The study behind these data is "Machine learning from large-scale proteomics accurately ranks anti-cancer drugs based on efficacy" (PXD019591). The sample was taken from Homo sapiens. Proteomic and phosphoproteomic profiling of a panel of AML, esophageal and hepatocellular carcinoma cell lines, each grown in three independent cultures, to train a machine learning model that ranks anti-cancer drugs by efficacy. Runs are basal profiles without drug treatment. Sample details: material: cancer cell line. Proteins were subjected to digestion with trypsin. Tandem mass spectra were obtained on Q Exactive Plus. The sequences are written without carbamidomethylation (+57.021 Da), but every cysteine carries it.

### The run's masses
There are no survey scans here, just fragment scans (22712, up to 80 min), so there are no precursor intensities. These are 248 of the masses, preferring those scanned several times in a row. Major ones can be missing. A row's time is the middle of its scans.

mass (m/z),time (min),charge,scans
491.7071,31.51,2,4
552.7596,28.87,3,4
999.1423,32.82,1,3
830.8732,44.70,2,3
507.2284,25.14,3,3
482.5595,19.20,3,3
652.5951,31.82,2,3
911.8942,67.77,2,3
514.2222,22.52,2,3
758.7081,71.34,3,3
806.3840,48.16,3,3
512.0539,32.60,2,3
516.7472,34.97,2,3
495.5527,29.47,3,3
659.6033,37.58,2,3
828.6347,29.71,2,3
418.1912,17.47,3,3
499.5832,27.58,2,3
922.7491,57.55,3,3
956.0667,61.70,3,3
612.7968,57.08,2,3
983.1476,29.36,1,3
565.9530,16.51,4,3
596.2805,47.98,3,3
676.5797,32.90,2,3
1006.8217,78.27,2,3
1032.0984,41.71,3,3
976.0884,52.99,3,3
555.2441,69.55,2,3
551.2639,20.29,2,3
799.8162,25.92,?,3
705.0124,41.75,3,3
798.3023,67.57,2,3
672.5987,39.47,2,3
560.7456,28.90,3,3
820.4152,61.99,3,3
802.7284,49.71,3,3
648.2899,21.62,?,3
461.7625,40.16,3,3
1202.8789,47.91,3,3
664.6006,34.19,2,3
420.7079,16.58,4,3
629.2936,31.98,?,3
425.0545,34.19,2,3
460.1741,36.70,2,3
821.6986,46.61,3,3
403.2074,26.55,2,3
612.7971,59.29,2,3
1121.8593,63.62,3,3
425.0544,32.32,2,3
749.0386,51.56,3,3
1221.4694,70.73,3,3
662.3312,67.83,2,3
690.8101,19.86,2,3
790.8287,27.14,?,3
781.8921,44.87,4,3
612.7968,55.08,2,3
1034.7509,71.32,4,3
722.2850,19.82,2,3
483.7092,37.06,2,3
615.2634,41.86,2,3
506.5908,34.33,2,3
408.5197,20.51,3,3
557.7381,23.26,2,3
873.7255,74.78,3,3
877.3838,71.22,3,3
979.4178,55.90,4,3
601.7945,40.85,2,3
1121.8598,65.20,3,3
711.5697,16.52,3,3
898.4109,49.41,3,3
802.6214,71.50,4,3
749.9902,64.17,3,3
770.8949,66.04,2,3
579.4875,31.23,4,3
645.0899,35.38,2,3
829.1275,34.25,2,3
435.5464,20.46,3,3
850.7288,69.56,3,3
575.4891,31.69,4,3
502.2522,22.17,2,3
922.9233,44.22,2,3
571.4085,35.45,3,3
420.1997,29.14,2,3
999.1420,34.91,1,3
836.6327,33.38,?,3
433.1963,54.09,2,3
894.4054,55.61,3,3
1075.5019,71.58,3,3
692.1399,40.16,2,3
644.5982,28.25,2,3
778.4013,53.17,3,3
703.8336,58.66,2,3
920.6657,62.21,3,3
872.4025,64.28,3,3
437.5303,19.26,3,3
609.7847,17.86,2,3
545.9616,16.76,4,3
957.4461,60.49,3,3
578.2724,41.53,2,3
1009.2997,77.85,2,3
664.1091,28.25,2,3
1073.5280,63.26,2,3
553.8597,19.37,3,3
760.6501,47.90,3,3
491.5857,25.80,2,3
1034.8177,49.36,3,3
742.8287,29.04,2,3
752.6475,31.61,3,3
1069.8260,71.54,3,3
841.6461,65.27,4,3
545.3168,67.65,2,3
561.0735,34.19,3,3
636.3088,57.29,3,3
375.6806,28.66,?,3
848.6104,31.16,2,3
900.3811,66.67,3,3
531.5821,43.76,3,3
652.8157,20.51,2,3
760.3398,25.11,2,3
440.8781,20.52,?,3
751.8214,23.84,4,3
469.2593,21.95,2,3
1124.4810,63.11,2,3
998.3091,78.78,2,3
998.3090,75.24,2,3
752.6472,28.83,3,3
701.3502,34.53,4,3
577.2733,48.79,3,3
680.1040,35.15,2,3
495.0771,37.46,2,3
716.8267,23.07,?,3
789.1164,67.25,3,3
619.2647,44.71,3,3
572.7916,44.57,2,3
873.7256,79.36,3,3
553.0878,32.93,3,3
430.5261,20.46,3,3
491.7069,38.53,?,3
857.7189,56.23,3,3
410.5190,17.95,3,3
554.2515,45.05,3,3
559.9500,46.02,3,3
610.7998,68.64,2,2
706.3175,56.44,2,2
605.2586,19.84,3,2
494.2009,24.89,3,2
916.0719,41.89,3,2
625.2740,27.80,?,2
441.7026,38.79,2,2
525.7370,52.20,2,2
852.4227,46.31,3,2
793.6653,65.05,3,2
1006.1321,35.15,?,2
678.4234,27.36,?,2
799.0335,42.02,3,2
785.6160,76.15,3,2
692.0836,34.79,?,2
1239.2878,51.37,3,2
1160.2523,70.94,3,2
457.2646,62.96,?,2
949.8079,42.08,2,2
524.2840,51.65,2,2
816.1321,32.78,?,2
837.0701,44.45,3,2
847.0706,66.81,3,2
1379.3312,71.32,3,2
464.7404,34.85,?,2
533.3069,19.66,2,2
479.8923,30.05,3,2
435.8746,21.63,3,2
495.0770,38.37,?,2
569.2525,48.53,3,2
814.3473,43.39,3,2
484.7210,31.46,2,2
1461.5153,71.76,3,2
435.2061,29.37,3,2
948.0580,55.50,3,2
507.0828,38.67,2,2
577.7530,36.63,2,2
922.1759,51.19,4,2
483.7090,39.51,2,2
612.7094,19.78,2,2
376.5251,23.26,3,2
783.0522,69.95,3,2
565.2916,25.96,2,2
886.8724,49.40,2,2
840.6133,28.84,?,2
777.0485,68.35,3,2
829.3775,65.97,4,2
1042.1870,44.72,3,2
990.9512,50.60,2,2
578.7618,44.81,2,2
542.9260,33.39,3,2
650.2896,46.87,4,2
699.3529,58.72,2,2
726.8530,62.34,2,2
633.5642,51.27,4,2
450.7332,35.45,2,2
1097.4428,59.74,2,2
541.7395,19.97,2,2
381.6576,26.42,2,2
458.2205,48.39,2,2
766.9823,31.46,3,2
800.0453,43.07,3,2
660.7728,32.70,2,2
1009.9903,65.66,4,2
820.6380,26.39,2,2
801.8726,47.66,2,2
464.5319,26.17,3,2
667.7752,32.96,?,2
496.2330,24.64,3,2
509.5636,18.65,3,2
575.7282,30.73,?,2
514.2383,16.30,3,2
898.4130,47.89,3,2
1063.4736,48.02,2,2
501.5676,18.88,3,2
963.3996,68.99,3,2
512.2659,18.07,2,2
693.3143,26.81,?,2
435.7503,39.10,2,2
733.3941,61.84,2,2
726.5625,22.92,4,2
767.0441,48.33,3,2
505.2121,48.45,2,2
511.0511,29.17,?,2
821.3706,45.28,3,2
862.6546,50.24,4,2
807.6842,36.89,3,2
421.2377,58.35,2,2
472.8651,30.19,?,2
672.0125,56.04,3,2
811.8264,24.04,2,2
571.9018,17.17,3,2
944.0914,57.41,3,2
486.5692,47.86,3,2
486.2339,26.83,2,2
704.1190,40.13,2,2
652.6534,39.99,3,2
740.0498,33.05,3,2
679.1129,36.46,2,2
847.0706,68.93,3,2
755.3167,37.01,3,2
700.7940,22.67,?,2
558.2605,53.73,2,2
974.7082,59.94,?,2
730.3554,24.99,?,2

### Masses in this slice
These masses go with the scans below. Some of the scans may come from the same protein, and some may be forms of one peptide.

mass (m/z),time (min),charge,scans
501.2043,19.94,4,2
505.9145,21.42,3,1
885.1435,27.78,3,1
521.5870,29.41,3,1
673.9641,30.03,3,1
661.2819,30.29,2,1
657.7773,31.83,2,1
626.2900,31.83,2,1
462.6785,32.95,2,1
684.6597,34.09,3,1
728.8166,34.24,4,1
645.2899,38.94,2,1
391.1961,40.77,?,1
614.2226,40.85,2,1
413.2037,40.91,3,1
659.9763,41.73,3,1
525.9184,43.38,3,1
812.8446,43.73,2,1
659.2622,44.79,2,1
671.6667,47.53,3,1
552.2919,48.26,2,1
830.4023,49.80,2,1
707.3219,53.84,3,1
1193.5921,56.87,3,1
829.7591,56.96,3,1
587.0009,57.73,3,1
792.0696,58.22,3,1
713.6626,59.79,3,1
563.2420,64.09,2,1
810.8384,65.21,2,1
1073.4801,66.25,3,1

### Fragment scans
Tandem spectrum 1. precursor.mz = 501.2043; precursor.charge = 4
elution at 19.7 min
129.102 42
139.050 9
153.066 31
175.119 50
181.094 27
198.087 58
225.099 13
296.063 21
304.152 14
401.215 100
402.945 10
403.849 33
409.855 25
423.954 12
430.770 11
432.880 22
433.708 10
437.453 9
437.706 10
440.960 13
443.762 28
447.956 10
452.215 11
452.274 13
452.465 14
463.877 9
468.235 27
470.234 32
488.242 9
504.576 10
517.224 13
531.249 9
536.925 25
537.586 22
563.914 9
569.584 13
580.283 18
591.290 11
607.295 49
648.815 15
Fragment assignments: [(175.12, "y1"), (401.22, "y3"), (517.22, "y8(2+)"), (569.58, "y14(3+)"), (296.06, "b2"), (470.23, "y4-H3PO4"), (607.30, "y5-H3PO4"), (304.15, "y5-H3PO4(2+)"), (468.24, "y8-H3PO4(2+)"), (580.28, "y10-H3PO4(2+)"), (648.82, "y11-H3PO4(2+)"), (198.09, "b2-H3PO4"), (225.10, "internal HS")]
First choice: NT(ph)PSQHSHSIQHS(ph)PER (confidence 95%)
From: Bcl-2-associated transcription factor 1 (BCLAF1, Q9NYF8)

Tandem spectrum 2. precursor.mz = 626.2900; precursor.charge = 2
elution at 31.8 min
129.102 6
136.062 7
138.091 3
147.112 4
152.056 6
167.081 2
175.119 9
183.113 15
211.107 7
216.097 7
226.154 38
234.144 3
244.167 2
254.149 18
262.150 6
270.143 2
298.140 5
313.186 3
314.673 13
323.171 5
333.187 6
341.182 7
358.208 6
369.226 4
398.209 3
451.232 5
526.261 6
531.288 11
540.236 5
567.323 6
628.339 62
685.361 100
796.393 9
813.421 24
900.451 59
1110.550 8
Fragment assignments: [(175.12, "y1"), (262.15, "y2"), (333.19, "y3"), (531.29, "y5"), (628.34, "y6"), (314.67, "y6(2+)"), (685.36, "y7"), (813.42, "y8"), (900.45, "y9"), (796.39, "y8-NH3"), (398.21, "y8-H2O(2+)"), (254.15, "b3-H3PO4"), (341.18, "b4-H3PO4"), (526.26, "b6-H3PO4"), (216.10, "internal SQ"), (270.14, "internal PTA")]
First choice: AS(ph)ISQGPPTASR (confidence 99%)
From: Dedicator of cytokinesis protein 6 (DOCK6, Q96HP0)

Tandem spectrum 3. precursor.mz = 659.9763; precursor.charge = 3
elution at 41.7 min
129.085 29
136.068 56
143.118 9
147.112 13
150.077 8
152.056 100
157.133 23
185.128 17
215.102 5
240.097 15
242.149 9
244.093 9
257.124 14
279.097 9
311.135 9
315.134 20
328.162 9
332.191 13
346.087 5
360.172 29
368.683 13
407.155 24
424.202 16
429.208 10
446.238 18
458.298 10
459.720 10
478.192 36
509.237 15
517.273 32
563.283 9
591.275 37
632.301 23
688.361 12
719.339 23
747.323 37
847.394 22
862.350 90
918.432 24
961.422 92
Fragment assignments: [(147.11, "y1"), (332.19, "y3"), (446.24, "y4"), (517.27, "y5"), (632.30, "y6"), (747.32, "y7"), (862.35, "y8"), (961.42, "y9"), (279.10, "b2"), (407.16, "b3"), (478.19, "b4"), (591.28, "b5"), (719.34, "b6"), (847.39, "b7"), (918.43, "b8"), (429.21, "y4-NH3"), (563.28, "a5"), (157.13, "internal AL-CO"), (185.13, "internal AL"), (215.10, "internal VD"), (242.15, "internal LQ"), (244.09, "internal DQ"), (257.12, "internal QQ"), (328.16, "internal QQA"), (346.09, "internal DDD")]
First choice: YDQALQQAVVDDDANNAK (confidence 99%)
From: CD81 antigen (CD81, P60033)

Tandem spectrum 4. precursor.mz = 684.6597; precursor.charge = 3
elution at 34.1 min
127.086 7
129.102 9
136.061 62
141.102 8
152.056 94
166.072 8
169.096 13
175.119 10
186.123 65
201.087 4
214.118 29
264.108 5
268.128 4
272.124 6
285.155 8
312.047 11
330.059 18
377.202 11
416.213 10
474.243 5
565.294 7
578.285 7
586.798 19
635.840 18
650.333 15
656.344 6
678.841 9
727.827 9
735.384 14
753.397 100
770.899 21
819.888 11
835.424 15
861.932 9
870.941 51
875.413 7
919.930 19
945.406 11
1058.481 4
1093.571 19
Fragment assignments: [(175.12, "y1"), (186.12, "y3(2+)"), (656.34, "y8"), (753.40, "y9"), (377.20, "y9(2+)"), (1093.57, "y12"), (727.83, "y15(2+)"), (819.89, "y17(2+)"), (919.93, "y19(2+)"), (214.12, "b2"), (285.16, "b3"), (650.33, "y14-H3PO4(2+)"), (678.84, "y15-H3PO4(2+)"), (735.38, "y16-H3PO4(2+)"), (770.90, "y17-H3PO4(2+)"), (835.42, "y18-H3PO4(2+)"), (870.94, "y19-H3PO4(2+)"), (268.13, "b3-NH3"), (201.09, "internal AE"), (272.12, "internal AEA")]
First choice: NVAEALGHS(ph)PKDPGGGGGPVR (confidence 99%)
From: Interferon regulatory factor 2-binding protein 1 (IRF2BP1, Q8IU81)

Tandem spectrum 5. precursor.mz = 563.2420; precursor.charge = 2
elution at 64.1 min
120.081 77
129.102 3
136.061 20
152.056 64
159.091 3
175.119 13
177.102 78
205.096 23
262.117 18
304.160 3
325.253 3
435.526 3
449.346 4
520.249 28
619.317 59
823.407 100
Fragment assignments: [(175.12, "y1"), (304.16, "y2"), (205.10, "b2"), (262.12, "b3"), (520.25, "y4-H3PO4"), (619.32, "y5-H3PO4"), (823.41, "y7-H3PO4"), (177.10, "a2"), (120.08, "imm. F")]
First choice: GFGFVS(ph)FER (confidence 99%)
From: Polyadenylate-binding protein 1 (PABPC1, P11940) (or a close relative)

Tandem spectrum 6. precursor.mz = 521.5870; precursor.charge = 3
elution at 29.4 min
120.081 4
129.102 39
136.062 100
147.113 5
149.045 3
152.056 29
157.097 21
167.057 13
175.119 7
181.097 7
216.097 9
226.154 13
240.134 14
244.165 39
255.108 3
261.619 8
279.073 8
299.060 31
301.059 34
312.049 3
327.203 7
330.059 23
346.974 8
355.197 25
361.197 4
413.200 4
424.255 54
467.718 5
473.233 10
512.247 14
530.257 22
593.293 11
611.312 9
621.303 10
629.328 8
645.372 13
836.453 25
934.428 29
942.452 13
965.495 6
Fragment assignments: [(147.11, "y1"), (244.17, "y2"), (261.62, "y4(2+)"), (621.30, "y5"), (934.43, "y8"), (467.72, "y8(2+)"), (157.10, "b2"), (629.33, "b6"), (942.45, "b9"), (226.15, "y2-H2O"), (327.20, "y3-H3PO4"), (424.26, "y4-H3PO4"), (836.45, "y8-H3PO4"), (965.50, "y9-H3PO4"), (611.31, "b6-H2O"), (129.10, "a2"), (216.10, "internal SQ"), (279.07, "internal PT(ph)"), (355.20, "internal KEP"), (413.20, "internal PSEV"), (473.23, "internal SQKE")]
First choice: VGSQKEPSEVPT(ph)PK (confidence 99%)
From: High mobility group protein HMG-I/HMG-Y (HMGA1, P17096)

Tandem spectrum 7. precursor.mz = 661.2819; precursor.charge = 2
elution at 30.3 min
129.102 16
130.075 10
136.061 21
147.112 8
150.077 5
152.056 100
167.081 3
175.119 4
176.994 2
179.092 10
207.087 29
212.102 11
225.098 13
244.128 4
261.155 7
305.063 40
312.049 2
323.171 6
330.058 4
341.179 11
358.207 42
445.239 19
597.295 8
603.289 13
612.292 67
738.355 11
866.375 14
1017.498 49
Fragment assignments: [(147.11, "y1"), (261.16, "y2"), (358.21, "y3"), (445.24, "y4"), (1017.50, "y9"), (305.06, "b2"), (129.10, "y1-H2O"), (244.13, "y2-NH3"), (341.18, "y3-NH3"), (207.09, "b2-H3PO4"), (866.38, "b8-H3PO4"), (612.29, "p-H3PO4(2+)"), (212.10, "internal PN")]
First choice: HS(ph)PSTTWSPNK (confidence 99%)
From: Protein SCAF11 (SCAF11, Q99590)

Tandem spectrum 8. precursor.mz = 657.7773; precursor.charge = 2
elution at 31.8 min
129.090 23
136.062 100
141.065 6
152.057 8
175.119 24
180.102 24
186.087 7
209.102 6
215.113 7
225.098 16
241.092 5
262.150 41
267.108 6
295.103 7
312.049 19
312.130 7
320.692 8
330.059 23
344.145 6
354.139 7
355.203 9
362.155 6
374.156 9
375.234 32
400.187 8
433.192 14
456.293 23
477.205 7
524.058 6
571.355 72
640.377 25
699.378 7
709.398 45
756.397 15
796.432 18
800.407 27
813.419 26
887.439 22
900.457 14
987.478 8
Fragment assignments: [(175.12, "y1"), (262.15, "y2"), (375.23, "y3"), (571.36, "y5"), (186.09, "b3"), (456.29, "y4-H2O"), (640.38, "y6-H3PO4"), (320.69, "y6-H3PO4(2+)"), (800.41, "y7-H3PO4"), (887.44, "y8-H3PO4"), (225.10, "b4-H2O"), (312.13, "b5-H2O")]
First choice: AGGGSSCS(ph)PVLSR (confidence 99%)
From: Huntingtin (HTT, P42858)

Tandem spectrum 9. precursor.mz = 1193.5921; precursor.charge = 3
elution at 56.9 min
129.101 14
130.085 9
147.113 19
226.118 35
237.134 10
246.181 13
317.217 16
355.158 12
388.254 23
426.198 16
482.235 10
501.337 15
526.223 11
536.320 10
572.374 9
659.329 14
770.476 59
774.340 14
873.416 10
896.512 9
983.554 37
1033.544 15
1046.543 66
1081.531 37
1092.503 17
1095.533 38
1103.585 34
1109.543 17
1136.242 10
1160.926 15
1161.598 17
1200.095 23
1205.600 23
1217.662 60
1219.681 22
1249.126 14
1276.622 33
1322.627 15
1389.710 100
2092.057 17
Fragment assignments: [(147.11, "y1"), (246.18, "y2"), (317.22, "y3"), (388.25, "y4"), (501.34, "y5"), (572.37, "y6"), (770.48, "y8"), (1081.53, "y11"), (659.33, "y13(2+)"), (1095.53, "y21(2+)"), (1136.24, "y32(3+)"), (526.22, "b5"), (1092.50, "b10"), (1205.60, "b11"), (1276.62, "b12"), (1389.71, "b13"), (1200.10, "b22(2+)"), (129.10, "y1-H2O"), (130.09, "y1-NH3"), (896.51, "y10-H3PO4"), (983.55, "y11-H3PO4"), (1219.68, "y13-H3PO4"), (2092.06, "y21-H3PO4"), (1046.54, "y21-H3PO4(2+)"), (1160.93, "p-H3PO4(3+)"), (226.12, "internal PQ"), (237.13, "internal VH"), (355.16, "internal PQE"), (426.20, "internal PQEA"), (482.24, "internal PQQQ")]
First choice: GDPQQQSITHIAIPQEAYNAVHVSGS(ph)PTALAAVK (confidence 90%)
From: Transcriptional regulator QRICH1 (QRICH1, Q2TAL8)

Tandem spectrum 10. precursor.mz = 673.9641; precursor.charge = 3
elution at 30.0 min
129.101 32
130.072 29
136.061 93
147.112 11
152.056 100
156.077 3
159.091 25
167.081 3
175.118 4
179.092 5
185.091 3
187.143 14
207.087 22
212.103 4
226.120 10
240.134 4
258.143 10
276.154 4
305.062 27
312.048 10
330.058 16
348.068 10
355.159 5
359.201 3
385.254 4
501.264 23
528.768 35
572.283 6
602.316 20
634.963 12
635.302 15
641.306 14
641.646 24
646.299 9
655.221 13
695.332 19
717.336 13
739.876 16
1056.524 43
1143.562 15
Compared with scan 7, the neutral mass is about 698.32 Da heavier. The peaks in common include that scan's b2 and y1. Moved by the same mass: scan 7's y3 to 1056.52 (y9 here), y4 to 1143.56 (y10 here).
Fragment assignments: [(147.11, "y1"), (276.15, "y2"), (501.26, "y4"), (602.32, "y5"), (717.34, "y6"), (1056.52, "y9"), (528.77, "y9(2+)"), (1143.56, "y10"), (572.28, "y10(2+)"), (305.06, "b2"), (129.10, "y1-H2O"), (258.14, "y2-H2O"), (207.09, "b2-H3PO4"), (641.31, "p-H3PO4(3+)"), (355.16, "internal PQE"), (159.09, "imm. W"), (641.65, "p-H3PO4(3+) iso1")]
First choice: HS(ph)PSTTWSPNKDTPQEK (confidence 98%)
From: Protein SCAF11 (SCAF11, Q99590)

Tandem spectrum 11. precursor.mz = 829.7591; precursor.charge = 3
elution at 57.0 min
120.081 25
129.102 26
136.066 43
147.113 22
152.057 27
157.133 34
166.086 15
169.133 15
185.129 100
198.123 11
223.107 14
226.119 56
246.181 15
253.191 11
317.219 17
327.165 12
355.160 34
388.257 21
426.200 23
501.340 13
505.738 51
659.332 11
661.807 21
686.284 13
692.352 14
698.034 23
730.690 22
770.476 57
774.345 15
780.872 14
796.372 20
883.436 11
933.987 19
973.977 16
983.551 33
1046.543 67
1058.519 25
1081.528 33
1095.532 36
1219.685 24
Against scan 9, the neutral mass is about 1091.50 Da lighter. Recurring here: that scan's y2, y3, y4, y5, y8, y11, y13(2+) and y21(2+). Moved by the same mass: that scan's b12 to 185.13 (b2 here).
Fragment assignments: [(147.11, "y1"), (246.18, "y2"), (317.22, "y3"), (388.26, "y4"), (501.34, "y5"), (770.48, "y8"), (1081.53, "y11"), (659.33, "y13(2+)"), (1095.53, "y21(2+)"), (730.69, "y21(3+)"), (185.13, "b2"), (129.10, "y1-H2O"), (983.55, "y11-H3PO4"), (1219.69, "y13-H3PO4"), (933.99, "y19-H3PO4(2+)"), (973.98, "y19-H2O(2+)"), (1046.54, "y21-H3PO4(2+)"), (157.13, "a2"), (198.12, "internal PQ-CO"), (226.12, "internal PQ"), (355.16, "internal PQE"), (426.20, "internal PQEA")]
First choice: IAIPQEAYNAVHVSGS(ph)PTALAAVK (confidence 75%); or IAIPQEAYNAVHVS(ph)GSPTALAAVK (confidence 15%)
The site of the modification is ambiguous.
From: Transcriptional regulator QRICH1 (QRICH1, Q2TAL8)

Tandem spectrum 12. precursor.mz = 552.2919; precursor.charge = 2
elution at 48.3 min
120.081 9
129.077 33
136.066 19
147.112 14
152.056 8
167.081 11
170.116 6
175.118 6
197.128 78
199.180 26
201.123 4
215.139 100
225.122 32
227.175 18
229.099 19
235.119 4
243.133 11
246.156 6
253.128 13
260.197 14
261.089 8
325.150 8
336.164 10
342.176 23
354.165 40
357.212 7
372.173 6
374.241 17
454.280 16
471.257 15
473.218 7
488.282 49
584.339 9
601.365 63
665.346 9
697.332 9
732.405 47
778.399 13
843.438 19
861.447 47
Fragment assignments: [(147.11, "y1"), (260.20, "y2"), (374.24, "y3"), (488.28, "y4"), (601.37, "y5"), (732.41, "y6"), (861.45, "y7"), (243.13, "b2"), (372.17, "b3"), (357.21, "y3-NH3"), (471.26, "y4-NH3"), (584.34, "y5-NH3"), (843.44, "y7-H2O"), (225.12, "b2-H2O"), (354.17, "b3-H2O"), (215.14, "a2"), (261.09, "internal EM"), (342.18, "internal LNN"), (473.22, "internal MLNN")]
First choice: EIEMLNNLK (confidence 99%)
From: Dedicator of cytokinesis protein 2 (DOCK2, Q92608)

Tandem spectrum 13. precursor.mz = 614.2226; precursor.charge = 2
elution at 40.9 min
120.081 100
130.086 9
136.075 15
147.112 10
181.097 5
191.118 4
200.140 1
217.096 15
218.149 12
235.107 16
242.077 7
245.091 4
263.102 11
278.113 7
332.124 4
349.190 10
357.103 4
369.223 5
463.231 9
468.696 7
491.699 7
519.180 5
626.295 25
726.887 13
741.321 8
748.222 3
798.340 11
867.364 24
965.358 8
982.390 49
Fragment assignments: [(147.11, "y1"), (218.15, "y2"), (349.19, "y3"), (463.23, "y4"), (626.30, "y5"), (741.32, "y6"), (798.34, "y7"), (263.10, "b2"), (130.09, "y1-NH3"), (200.14, "y2-H2O"), (867.36, "y8-H3PO4"), (982.39, "y9-H3PO4"), (491.70, "y9-H3PO4(2+)"), (245.09, "b2-H2O"), (332.12, "b3-H3PO4"), (235.11, "a2"), (278.11, "internal YN"), (120.08, "imm. F"), (136.08, "imm. Y")]
First choice: FDS(ph)GDYNMAK (confidence 99%)
From: Alpha-endosulfine (ENSA, O43768) (or a close relative)

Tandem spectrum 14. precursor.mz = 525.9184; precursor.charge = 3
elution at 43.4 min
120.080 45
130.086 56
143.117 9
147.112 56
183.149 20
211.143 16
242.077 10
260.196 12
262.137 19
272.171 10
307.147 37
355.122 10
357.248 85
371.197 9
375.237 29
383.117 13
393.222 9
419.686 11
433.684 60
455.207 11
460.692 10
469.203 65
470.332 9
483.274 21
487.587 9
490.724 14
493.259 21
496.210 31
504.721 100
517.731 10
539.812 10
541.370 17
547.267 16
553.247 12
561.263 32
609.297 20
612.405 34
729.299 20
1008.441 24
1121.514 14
Fragment assignments: [(147.11, "y1"), (260.20, "y2"), (357.25, "y3"), (470.33, "y4"), (541.37, "y5"), (612.41, "y6"), (375.24, "y7(2+)"), (483.27, "y9(2+)"), (539.81, "y10(2+)"), (130.09, "y1-NH3"), (729.30, "b7-H3PO4"), (433.68, "b8-H3PO4(2+)"), (469.20, "b9-H3PO4(2+)"), (1008.44, "b10-H3PO4"), (504.72, "b10-H3PO4(2+)"), (1121.51, "b11-H3PO4"), (561.26, "b11-H3PO4(2+)"), (493.26, "p-H3PO4(3+)"), (183.15, "internal IP-CO"), (211.14, "internal IP"), (393.22, "internal HAAI")]
First choice: S(ph)DTNLSEHAAIPLK (confidence 90%); or SDT(ph)NLSEHAAIPLK (confidence 5%)
The site of the modification is ambiguous.
From: Dedicator of cytokinesis protein 2 (DOCK2, Q92608)

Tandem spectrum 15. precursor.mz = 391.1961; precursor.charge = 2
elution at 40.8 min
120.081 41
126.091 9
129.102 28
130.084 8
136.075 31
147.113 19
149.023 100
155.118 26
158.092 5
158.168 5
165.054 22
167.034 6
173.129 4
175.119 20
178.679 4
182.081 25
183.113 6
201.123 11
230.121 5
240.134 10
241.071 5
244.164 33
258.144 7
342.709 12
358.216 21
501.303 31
Fragment assignments: [(147.11, "y1"), (244.16, "y2"), (501.30, "y5"), (129.10, "y1-H2O"), (130.08, "y1-NH3"), (183.11, "b2-H3PO4"), (240.13, "b3-H3PO4"), (258.14, "internal LGS")]
First choice: S(ph)LGSLPK (confidence 95%)
From: Elongin-A (ELOA, Q14241)

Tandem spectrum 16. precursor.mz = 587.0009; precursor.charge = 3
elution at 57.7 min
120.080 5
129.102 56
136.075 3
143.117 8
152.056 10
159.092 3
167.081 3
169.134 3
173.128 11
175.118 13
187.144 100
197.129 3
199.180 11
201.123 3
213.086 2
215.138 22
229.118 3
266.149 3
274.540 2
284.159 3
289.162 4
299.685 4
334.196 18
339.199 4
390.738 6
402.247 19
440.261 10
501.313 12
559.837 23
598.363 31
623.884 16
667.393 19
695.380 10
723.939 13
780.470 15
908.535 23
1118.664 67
Fragment assignments: [(175.12, "y1"), (289.16, "y2"), (402.25, "y3"), (501.31, "y4"), (598.36, "y5"), (299.69, "y5(2+)"), (215.14, "b2"), (667.39, "y6-H3PO4"), (334.20, "y6-H3PO4(2+)"), (780.47, "y7-H3PO4"), (390.74, "y7-H3PO4(2+)"), (908.54, "y9-H3PO4"), (1118.66, "y11-H3PO4"), (559.84, "y11-H3PO4(2+)"), (623.88, "y12-H3PO4(2+)"), (723.94, "y14-H3PO4(2+)"), (197.13, "b2-H2O"), (284.16, "b3-H2O"), (187.14, "a2"), (173.13, "internal LS-CO"), (201.12, "internal LS"), (339.20, "internal PLGA")]
First choice: TLSIKPLGAIS(ph)PVLNR (confidence 95%)
From: PDZ domain-containing protein 8 (PDZD8, Q8NEN9)

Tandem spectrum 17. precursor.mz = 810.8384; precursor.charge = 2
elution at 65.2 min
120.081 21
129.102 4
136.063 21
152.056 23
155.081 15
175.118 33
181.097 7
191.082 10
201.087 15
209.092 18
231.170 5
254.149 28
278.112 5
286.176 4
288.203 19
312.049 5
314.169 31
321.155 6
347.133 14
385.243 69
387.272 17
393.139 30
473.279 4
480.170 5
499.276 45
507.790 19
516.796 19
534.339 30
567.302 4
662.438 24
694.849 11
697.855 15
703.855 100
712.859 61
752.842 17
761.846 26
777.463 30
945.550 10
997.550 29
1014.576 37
Fragment assignments: [(175.12, "y1"), (288.20, "y2"), (387.27, "y3"), (534.34, "y4"), (662.44, "y5"), (777.46, "y6"), (209.09, "b2"), (945.55, "y8-H3PO4"), (473.28, "y8-H3PO4(2+)"), (516.80, "y9-H3PO4(2+)"), (191.08, "b2-H2O"), (278.11, "b3-H3PO4"), (393.14, "b4-H3PO4"), (480.17, "b5-H3PO4"), (181.10, "a2"), (761.85, "p-H3PO4(2+)"), (120.08, "imm. F")]
First choice: (pyro)-QPS(ph)DSS(ph)VDKFVLR (confidence 98%)
From: Huntingtin (HTT, P42858)

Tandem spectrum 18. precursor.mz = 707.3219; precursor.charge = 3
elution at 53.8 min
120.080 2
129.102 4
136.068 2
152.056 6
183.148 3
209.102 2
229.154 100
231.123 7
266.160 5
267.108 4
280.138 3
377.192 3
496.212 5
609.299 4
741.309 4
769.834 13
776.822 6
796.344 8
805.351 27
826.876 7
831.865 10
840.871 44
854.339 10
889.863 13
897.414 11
Fragment assignments: [(229.15, "y2"), (266.16, "b2"), (854.34, "b14(2+)"), (889.86, "b15(2+)"), (377.19, "b3-H2O"), (769.83, "b13-H3PO4(2+)"), (805.35, "b14-H3PO4(2+)"), (840.87, "b15-H3PO4(2+)"), (897.41, "b16-H3PO4(2+)"), (209.10, "internal HA"), (267.11, "internal HE"), (280.14, "internal HAA"), (120.08, "imm. F")]
First choice: KHEFMSDTNLS(ph)EHAAIPL (confidence 55%); or KHEFMS(ph)DTNLSEHAAIPL (confidence 20%); or KHEFMSDT(ph)NLSEHAAIPL (confidence 10%)
The site of the modification is ambiguous.
From: Dedicator of cytokinesis protein 2 (DOCK2, Q92608)

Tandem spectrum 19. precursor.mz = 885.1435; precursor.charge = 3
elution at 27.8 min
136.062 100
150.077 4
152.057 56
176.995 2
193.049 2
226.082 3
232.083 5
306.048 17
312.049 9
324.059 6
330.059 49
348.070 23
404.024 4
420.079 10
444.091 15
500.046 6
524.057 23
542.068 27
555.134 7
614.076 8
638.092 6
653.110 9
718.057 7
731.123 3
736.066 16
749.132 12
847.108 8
Fragment assignments: -
First choice: unknown

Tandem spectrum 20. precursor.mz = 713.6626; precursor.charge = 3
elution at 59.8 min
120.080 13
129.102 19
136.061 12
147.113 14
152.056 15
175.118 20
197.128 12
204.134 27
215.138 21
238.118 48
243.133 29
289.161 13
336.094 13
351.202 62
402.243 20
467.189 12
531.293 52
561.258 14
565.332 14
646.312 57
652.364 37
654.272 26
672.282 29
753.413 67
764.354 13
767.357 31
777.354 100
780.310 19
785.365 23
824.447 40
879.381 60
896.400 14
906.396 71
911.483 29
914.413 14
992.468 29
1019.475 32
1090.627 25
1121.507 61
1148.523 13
Fragment assignments: [(147.11, "y1"), (204.13, "y2"), (351.20, "y3"), (565.33, "y5"), (652.36, "y6"), (753.41, "y7"), (824.45, "y8"), (911.48, "y9"), (129.10, "y1-H2O"), (672.28, "b7-H3PO4"), (785.37, "b8-H3PO4"), (914.41, "b9-H3PO4"), (120.08, "imm. F")]
First choice: GTLS(ph)DSEIETNSATSTIFGK at M+1 (confidence 45%); or GTLSDS(ph)EIETNSATSTIFGK at M+1 (confidence 25%); or GT(ph)LSDSEIETNSATSTIFGK at M+1 (confidence 15%); or GTLSDSEIET(ph)NSATSTIFGK at M+1 (confidence 5%)
The site of the modification is ambiguous.
From: MAP kinase-activating death domain protein (MADD, Q8WXG6)

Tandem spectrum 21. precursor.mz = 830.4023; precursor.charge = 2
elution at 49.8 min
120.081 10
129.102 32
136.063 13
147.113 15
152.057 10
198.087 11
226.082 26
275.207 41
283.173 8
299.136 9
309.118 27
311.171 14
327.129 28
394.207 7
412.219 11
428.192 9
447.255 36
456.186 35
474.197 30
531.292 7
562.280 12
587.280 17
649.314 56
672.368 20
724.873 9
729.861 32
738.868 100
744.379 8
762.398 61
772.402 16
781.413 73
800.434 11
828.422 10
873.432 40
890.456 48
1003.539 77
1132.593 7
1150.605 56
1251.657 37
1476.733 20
Fragment assignments: [(147.11, "y1"), (275.21, "y2"), (447.26, "y4"), (562.28, "y5"), (649.31, "y6"), (762.40, "y7"), (890.46, "y8"), (1003.54, "y9"), (1150.61, "y10"), (1251.66, "y11"), (129.10, "y1-H2O"), (873.43, "y8-NH3"), (1132.59, "y10-H2O"), (724.87, "y13-H3PO4(2+)"), (311.17, "b3-H3PO4"), (412.22, "b4-H3PO4"), (672.37, "b6-H3PO4"), (800.43, "b7-H3PO4"), (781.41, "p-H3PO4(2+)"), (120.08, "imm. F")]
First choice: LS(ph)QTFLQLSDGDKK (confidence 98%)
From: Dedicator of cytokinesis protein 2 (DOCK2, Q92608)

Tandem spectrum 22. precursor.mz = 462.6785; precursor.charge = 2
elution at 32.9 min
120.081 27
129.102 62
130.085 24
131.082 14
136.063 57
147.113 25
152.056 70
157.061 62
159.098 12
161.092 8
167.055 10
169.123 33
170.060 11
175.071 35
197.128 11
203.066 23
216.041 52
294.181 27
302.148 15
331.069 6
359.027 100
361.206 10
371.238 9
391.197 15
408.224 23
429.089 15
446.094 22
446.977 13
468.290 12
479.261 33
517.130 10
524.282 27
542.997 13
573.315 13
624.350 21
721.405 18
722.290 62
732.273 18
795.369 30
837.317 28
Fragment assignments: [(147.11, "y1"), (294.18, "y2"), (408.22, "y3"), (479.26, "y4"), (722.29, "y5"), (837.32, "y6"), (203.07, "b2"), (446.09, "b3"), (517.13, "b4"), (129.10, "y1-H2O"), (130.09, "y1-NH3"), (391.20, "y3-NH3"), (175.07, "a2"), (120.08, "imm. F"), (216.04, "imm. Y(ph)")]
First choice: SDY(ph)ANFK (confidence 99%)
From: Receptor-type tyrosine-protein phosphatase alpha (PTPRA, P18433) (or a close relative)

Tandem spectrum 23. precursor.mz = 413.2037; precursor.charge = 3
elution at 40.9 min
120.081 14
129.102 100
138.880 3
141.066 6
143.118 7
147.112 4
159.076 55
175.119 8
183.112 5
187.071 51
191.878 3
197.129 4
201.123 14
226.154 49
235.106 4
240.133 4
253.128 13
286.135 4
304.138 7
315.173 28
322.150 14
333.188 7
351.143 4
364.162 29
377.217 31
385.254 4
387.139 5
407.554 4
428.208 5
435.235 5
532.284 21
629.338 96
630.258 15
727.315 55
Fragment assignments: [(253.13, "y2"), (630.26, "y5"), (727.32, "y6"), (364.16, "y6(2+)"), (428.21, "y7(2+)"), (187.07, "b2"), (286.14, "b3"), (322.15, "y3-H3PO4"), (435.24, "y4-H3PO4"), (532.28, "y5-H3PO4"), (629.34, "y6-H3PO4"), (315.17, "y6-H3PO4(2+)"), (159.08, "a2"), (197.13, "internal VP"), (226.15, "internal PK")]
First choice: DAVPKPPLS(ph)PH (confidence 99%)
From: BEN domain-containing protein 5 (BEND5, Q7L4P6)

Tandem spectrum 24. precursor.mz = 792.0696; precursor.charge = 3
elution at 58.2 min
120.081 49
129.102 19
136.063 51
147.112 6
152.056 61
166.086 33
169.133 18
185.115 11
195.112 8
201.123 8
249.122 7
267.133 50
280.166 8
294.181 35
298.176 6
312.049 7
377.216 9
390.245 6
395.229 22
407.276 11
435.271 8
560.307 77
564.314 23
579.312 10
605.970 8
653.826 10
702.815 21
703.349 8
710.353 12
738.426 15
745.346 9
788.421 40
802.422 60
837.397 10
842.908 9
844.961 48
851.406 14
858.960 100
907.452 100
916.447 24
Fragment assignments: [(166.09, "y1"), (267.13, "y2"), (560.31, "y5"), (435.27, "b4"), (564.31, "b5"), (702.82, "b12(2+)"), (851.41, "b15(2+)"), (249.12, "y2-H2O"), (916.45, "b9-H3PO4"), (653.83, "b12-H3PO4(2+)"), (802.42, "b15-H3PO4(2+)"), (858.96, "b16-H3PO4(2+)"), (407.28, "a4"), (195.11, "internal PP"), (201.12, "internal SL"), (280.17, "internal PSL-H2O"), (294.18, "internal PPV"), (298.18, "internal PSL"), (395.23, "internal PPVT"), (120.08, "imm. F")]
First choice: ALLHEGPES(ph)PHRPSLIPPVTF (confidence 85%)
From: Phosphatidylinositol 3,4,5-trisphosphate 5-phosphatase 1 (INPP5D, Q92835)

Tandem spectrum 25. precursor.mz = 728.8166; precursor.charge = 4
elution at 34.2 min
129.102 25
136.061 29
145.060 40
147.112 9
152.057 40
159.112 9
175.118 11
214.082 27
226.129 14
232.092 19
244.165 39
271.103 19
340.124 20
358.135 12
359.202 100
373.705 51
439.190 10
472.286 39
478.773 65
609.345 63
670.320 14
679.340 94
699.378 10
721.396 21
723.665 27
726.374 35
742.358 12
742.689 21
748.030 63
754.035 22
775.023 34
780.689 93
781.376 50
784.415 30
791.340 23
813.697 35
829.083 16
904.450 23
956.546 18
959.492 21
Fragment assignments: [(175.12, "y1"), (359.20, "y3"), (472.29, "y4"), (609.35, "y5"), (373.71, "y6(2+)"), (956.55, "y8"), (478.77, "y8(2+)"), (145.06, "b2"), (232.09, "b3"), (726.37, "y13-H3PO4(2+)"), (214.08, "b3-H2O"), (271.10, "b4-H2O"), (358.14, "b5-H2O")]
First choice: SGSGSVGNGSSRYS(ph)PSQNS(ph)PIHHIPSR (confidence 35%); or SGSGSVGNGSSRYS(ph)PS(ph)QNSPIHHIPSR (confidence 15%); or SGSGSVGNGSS(ph)RYSPSQNS(ph)PIHHIPSR (confidence 5%); or SGSGSVGNGS(ph)SRYSPSQNS(ph)PIHHIPSR (confidence 5%)
The site of the modification is ambiguous.
From: Bcl-2-associated transcription factor 1 (BCLAF1, Q9NYF8), if the peptide is right

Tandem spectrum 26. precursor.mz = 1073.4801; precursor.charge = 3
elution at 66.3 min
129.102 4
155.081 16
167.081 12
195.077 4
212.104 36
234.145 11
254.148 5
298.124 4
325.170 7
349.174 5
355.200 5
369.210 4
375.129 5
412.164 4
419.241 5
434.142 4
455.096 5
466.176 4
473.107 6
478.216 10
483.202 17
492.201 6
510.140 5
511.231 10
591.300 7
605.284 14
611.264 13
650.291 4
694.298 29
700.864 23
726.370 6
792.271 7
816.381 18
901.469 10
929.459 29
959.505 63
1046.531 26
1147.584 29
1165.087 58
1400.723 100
Fragment assignments: [(234.15, "y2"), (349.17, "y3"), (478.22, "y4"), (591.30, "y5"), (959.51, "y9"), (1046.53, "y10"), (1147.58, "y11"), (1400.72, "y14"), (700.86, "y14(2+)"), (1165.09, "y22(2+)"), (510.14, "b4"), (129.10, "y1-H2O"), (412.16, "b4-H3PO4"), (483.20, "b5-H3PO4"), (611.26, "b6-H3PO4"), (792.27, "b7-H3PO4"), (155.08, "internal PG"), (212.10, "internal PN"), (254.15, "internal PGV"), (355.20, "internal PGVT"), (369.21, "internal PGTL"), (492.20, "internal PPCH"), (605.28, "internal PPCHL")]
First choice: NS(ph)PMAQT(ph)PPCHLPNIPGVTSPGTLIEDSK (confidence 90%)
From: Eukaryotic translation initiation factor 4E-binding protein 2 (EIF4EBP2, Q13542)

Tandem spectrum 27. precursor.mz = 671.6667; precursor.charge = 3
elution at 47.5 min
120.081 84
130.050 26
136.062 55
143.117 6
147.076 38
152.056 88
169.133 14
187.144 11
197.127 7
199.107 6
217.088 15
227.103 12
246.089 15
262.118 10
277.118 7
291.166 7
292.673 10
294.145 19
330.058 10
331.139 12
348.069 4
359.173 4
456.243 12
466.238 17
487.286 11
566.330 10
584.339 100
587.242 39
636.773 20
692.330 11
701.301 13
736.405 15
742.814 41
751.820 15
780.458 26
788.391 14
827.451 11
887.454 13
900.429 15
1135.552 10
Fragment assignments: [(291.17, "y3"), (487.29, "y5"), (584.34, "y6"), (292.67, "y6(2+)"), (780.46, "y8"), (262.12, "b2"), (566.33, "y6-H2O"), (827.45, "y16-H3PO4(2+)"), (331.14, "b3-H3PO4"), (1135.55, "b10-H3PO4"), (466.24, "internal PRPD"), (692.33, "internal PRPDPE"), (120.08, "imm. F")]
First choice: FNS(ph)LPRPDPEPVPPVGSK (confidence 90%)
From: Pleckstrin homology domain-containing family G member 3 (PLEKHG3, A1L390)

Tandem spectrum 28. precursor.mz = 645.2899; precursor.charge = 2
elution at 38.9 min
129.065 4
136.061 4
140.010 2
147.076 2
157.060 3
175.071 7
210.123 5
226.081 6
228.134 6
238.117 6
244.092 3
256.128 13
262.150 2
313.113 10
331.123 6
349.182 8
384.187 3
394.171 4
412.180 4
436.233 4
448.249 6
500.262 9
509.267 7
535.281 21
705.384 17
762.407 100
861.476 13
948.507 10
Fragment assignments: [(262.15, "y2"), (349.18, "y3"), (448.25, "y4"), (535.28, "y5"), (705.38, "y7"), (762.41, "y8"), (861.48, "y9"), (948.51, "y10"), (175.07, "b2"), (509.27, "y11-H3PO4(2+)"), (157.06, "b2-H2O"), (244.09, "b3-H3PO4"), (331.12, "b4-H3PO4"), (147.08, "a2"), (228.13, "internal GGL")]
First choice: SSS(ph)SVGGLSVSSR (confidence 90%)
From: Dedicator of cytokinesis protein 2 (DOCK2, Q92608)

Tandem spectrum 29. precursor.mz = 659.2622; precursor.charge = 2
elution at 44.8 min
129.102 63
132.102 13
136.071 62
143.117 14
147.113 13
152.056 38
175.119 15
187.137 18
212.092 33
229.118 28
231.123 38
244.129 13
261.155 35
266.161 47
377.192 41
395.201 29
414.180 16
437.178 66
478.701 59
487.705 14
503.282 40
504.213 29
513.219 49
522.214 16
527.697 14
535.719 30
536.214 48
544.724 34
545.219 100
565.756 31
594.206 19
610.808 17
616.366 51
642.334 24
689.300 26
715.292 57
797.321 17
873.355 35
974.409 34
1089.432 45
Fragment assignments: [(132.10, "y1"), (266.16, "b2"), (395.20, "b3"), (689.30, "b5"), (229.12, "y2-NH3"), (377.19, "b3-H2O"), (873.36, "b7-H3PO4"), (437.18, "b7-H3PO4(2+)"), (974.41, "b8-H3PO4"), (487.71, "b8-H3PO4(2+)"), (527.70, "b8-H2O(2+)"), (544.72, "b9-H3PO4(2+)"), (414.18, "internal HEF")]
First choice: KHEFM(ox)S(ph)DTNL (confidence 95%)
From: Dedicator of cytokinesis protein 2 (DOCK2, Q92608)

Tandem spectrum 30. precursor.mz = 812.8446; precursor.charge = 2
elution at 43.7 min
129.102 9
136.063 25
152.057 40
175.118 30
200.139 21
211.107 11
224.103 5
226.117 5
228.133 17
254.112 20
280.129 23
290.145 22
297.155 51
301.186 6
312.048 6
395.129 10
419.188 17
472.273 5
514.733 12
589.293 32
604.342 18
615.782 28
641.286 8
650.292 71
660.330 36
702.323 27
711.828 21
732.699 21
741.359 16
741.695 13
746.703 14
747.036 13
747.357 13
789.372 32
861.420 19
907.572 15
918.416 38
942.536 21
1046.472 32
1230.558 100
Fragment assignments: [(419.19, "y4"), (589.29, "y6"), (660.33, "y7"), (789.37, "y8"), (918.42, "y9"), (1046.47, "y10"), (1230.56, "y12"), (228.13, "b2"), (395.13, "b3"), (211.11, "b2-NH3"), (297.16, "b3-H3PO4"), (200.14, "a2")]
First choice: NLS(ph)PSQEEAGLEDGV (confidence 90%)
From: Poly(A)-specific ribonuclease PARN (PARN, O95453)

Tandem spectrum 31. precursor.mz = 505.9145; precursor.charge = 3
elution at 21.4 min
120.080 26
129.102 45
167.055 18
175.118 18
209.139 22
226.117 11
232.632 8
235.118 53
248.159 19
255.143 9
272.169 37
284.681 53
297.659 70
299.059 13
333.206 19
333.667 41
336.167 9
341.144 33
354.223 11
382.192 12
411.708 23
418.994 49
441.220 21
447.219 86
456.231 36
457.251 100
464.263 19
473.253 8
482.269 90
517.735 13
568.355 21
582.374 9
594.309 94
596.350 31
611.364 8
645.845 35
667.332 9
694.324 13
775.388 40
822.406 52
Fragment assignments: [(248.16, "y2"), (482.27, "y4"), (822.41, "y7"), (411.71, "y7(2+)"), (694.32, "b5"), (517.74, "b8(2+)"), (129.10, "y1-H2O"), (464.26, "y4-H2O"), (232.63, "y4-H2O(2+)"), (354.22, "b3-H3PO4"), (596.35, "b5-H3PO4"), (473.25, "p-H3PO4(3+)"), (336.17, "internal PHT"), (341.14, "internal PQD")]
First choice: RKS(ph)ELPQDPHTK (confidence 90%)
From: Serine/threonine-protein phosphatase 2A 56 kDa regulatory subunit gamma isoform (PPP2R5C, Q13362)

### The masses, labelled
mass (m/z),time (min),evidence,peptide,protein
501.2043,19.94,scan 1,NT(ph)PSQHSHSIQHS(ph)PER,BCLAF1
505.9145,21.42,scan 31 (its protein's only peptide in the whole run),RKS(ph)ELPQDPHTK,PPP2R5C (rests on one peptide)
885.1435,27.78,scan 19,unknown,-
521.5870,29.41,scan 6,VGSQKEPSEVPT(ph)PK,HMGA1
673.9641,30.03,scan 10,HS(ph)PSTTWSPNKDTPQEK,SCAF11
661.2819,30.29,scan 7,HS(ph)PSTTWSPNK,SCAF11
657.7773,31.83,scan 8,AGGGSSCS(ph)PVLSR,HTT
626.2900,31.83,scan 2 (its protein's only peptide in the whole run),AS(ph)ISQGPPTASR,DOCK6 (rests on one peptide)
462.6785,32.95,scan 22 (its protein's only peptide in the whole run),SDY(ph)ANFK,PTPRA (or a close relative) (rests on one peptide)
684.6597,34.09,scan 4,NVAEALGHS(ph)PKDPGGGGGPVR,IRF2BP1
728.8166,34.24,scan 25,SGSGSVGNGSSRYS(ph)PSQNS(ph)PIHHIPSR (only a guess),"BCLAF1, if the peptide is right"
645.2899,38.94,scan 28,SSS(ph)SVGGLSVSSR,DOCK2
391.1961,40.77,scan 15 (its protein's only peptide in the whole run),S(ph)LGSLPK,ELOA (rests on one peptide)
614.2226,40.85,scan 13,FDS(ph)GDYNMAK,ENSA (or a close relative)
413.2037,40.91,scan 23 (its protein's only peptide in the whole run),DAVPKPPLS(ph)PH,BEND5 (rests on one peptide)
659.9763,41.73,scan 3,YDQALQQAVVDDDANNAK,CD81
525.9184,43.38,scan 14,S(ph)DTNLSEHAAIPLK (site uncertain),DOCK2
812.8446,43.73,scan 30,NLS(ph)PSQEEAGLEDGV,PARN
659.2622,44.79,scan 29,KHEFM(ox)S(ph)DTNL,DOCK2
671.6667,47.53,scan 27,FNS(ph)LPRPDPEPVPPVGSK,PLEKHG3
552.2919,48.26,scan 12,EIEMLNNLK,DOCK2
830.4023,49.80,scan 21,LS(ph)QTFLQLSDGDKK,DOCK2
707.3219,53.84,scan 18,KHEFMSDTNLS(ph)EHAAIPL (site uncertain),DOCK2
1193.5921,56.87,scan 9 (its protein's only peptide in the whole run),GDPQQQSITHIAIPQEAYNAVHVSGS(ph)PTALAAVK,QRICH1 (rests on one peptide)
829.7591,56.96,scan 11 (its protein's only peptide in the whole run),IAIPQEAYNAVHVSGS(ph)PTALAAVK (site uncertain),QRICH1 (rests on one peptide)
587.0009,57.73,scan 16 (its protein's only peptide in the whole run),TLSIKPLGAIS(ph)PVLNR,PDZD8 (rests on one peptide)
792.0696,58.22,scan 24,ALLHEGPES(ph)PHRPSLIPPVTF,INPP5D
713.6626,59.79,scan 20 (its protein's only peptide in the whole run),GTLS(ph)DSEIETNSATSTIFGK at M+1 (site uncertain),MADD (rests on one peptide)
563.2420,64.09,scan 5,GFGFVS(ph)FER,PABPC1 (or a close relative)
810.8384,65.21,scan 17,(pyro)-QPS(ph)DSS(ph)VDKFVLR,HTT
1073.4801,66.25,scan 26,NS(ph)PMAQT(ph)PPCHLPNIPGVTSPGTLIEDSK,EIF4EBP2

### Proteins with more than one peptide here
- Scans 7 and 10: 2 peptides of Protein SCAF11 (SCAF11, Q99590). These scans cover residues 795-811 of its 1463 residues.
- Scans 8 and 17: 2 peptides of Huntingtin (HTT, P42858). These scans cover residues 425-437 and 638-650 of its 3142 residues.
- Scans 9 and 11: 2 peptides of Transcriptional regulator QRICH1 (QRICH1, Q2TAL8). These scans cover residues 320-353 of its 776 residues.
- Scans 12, 14, 18, 21, 28 and 29: 6 peptides of Dedicator of cytokinesis protein 2 (DOCK2, Q92608). These scans cover residues 269-277, 585-597, 1726-1744 and 1783-1796 of its 1830 residues.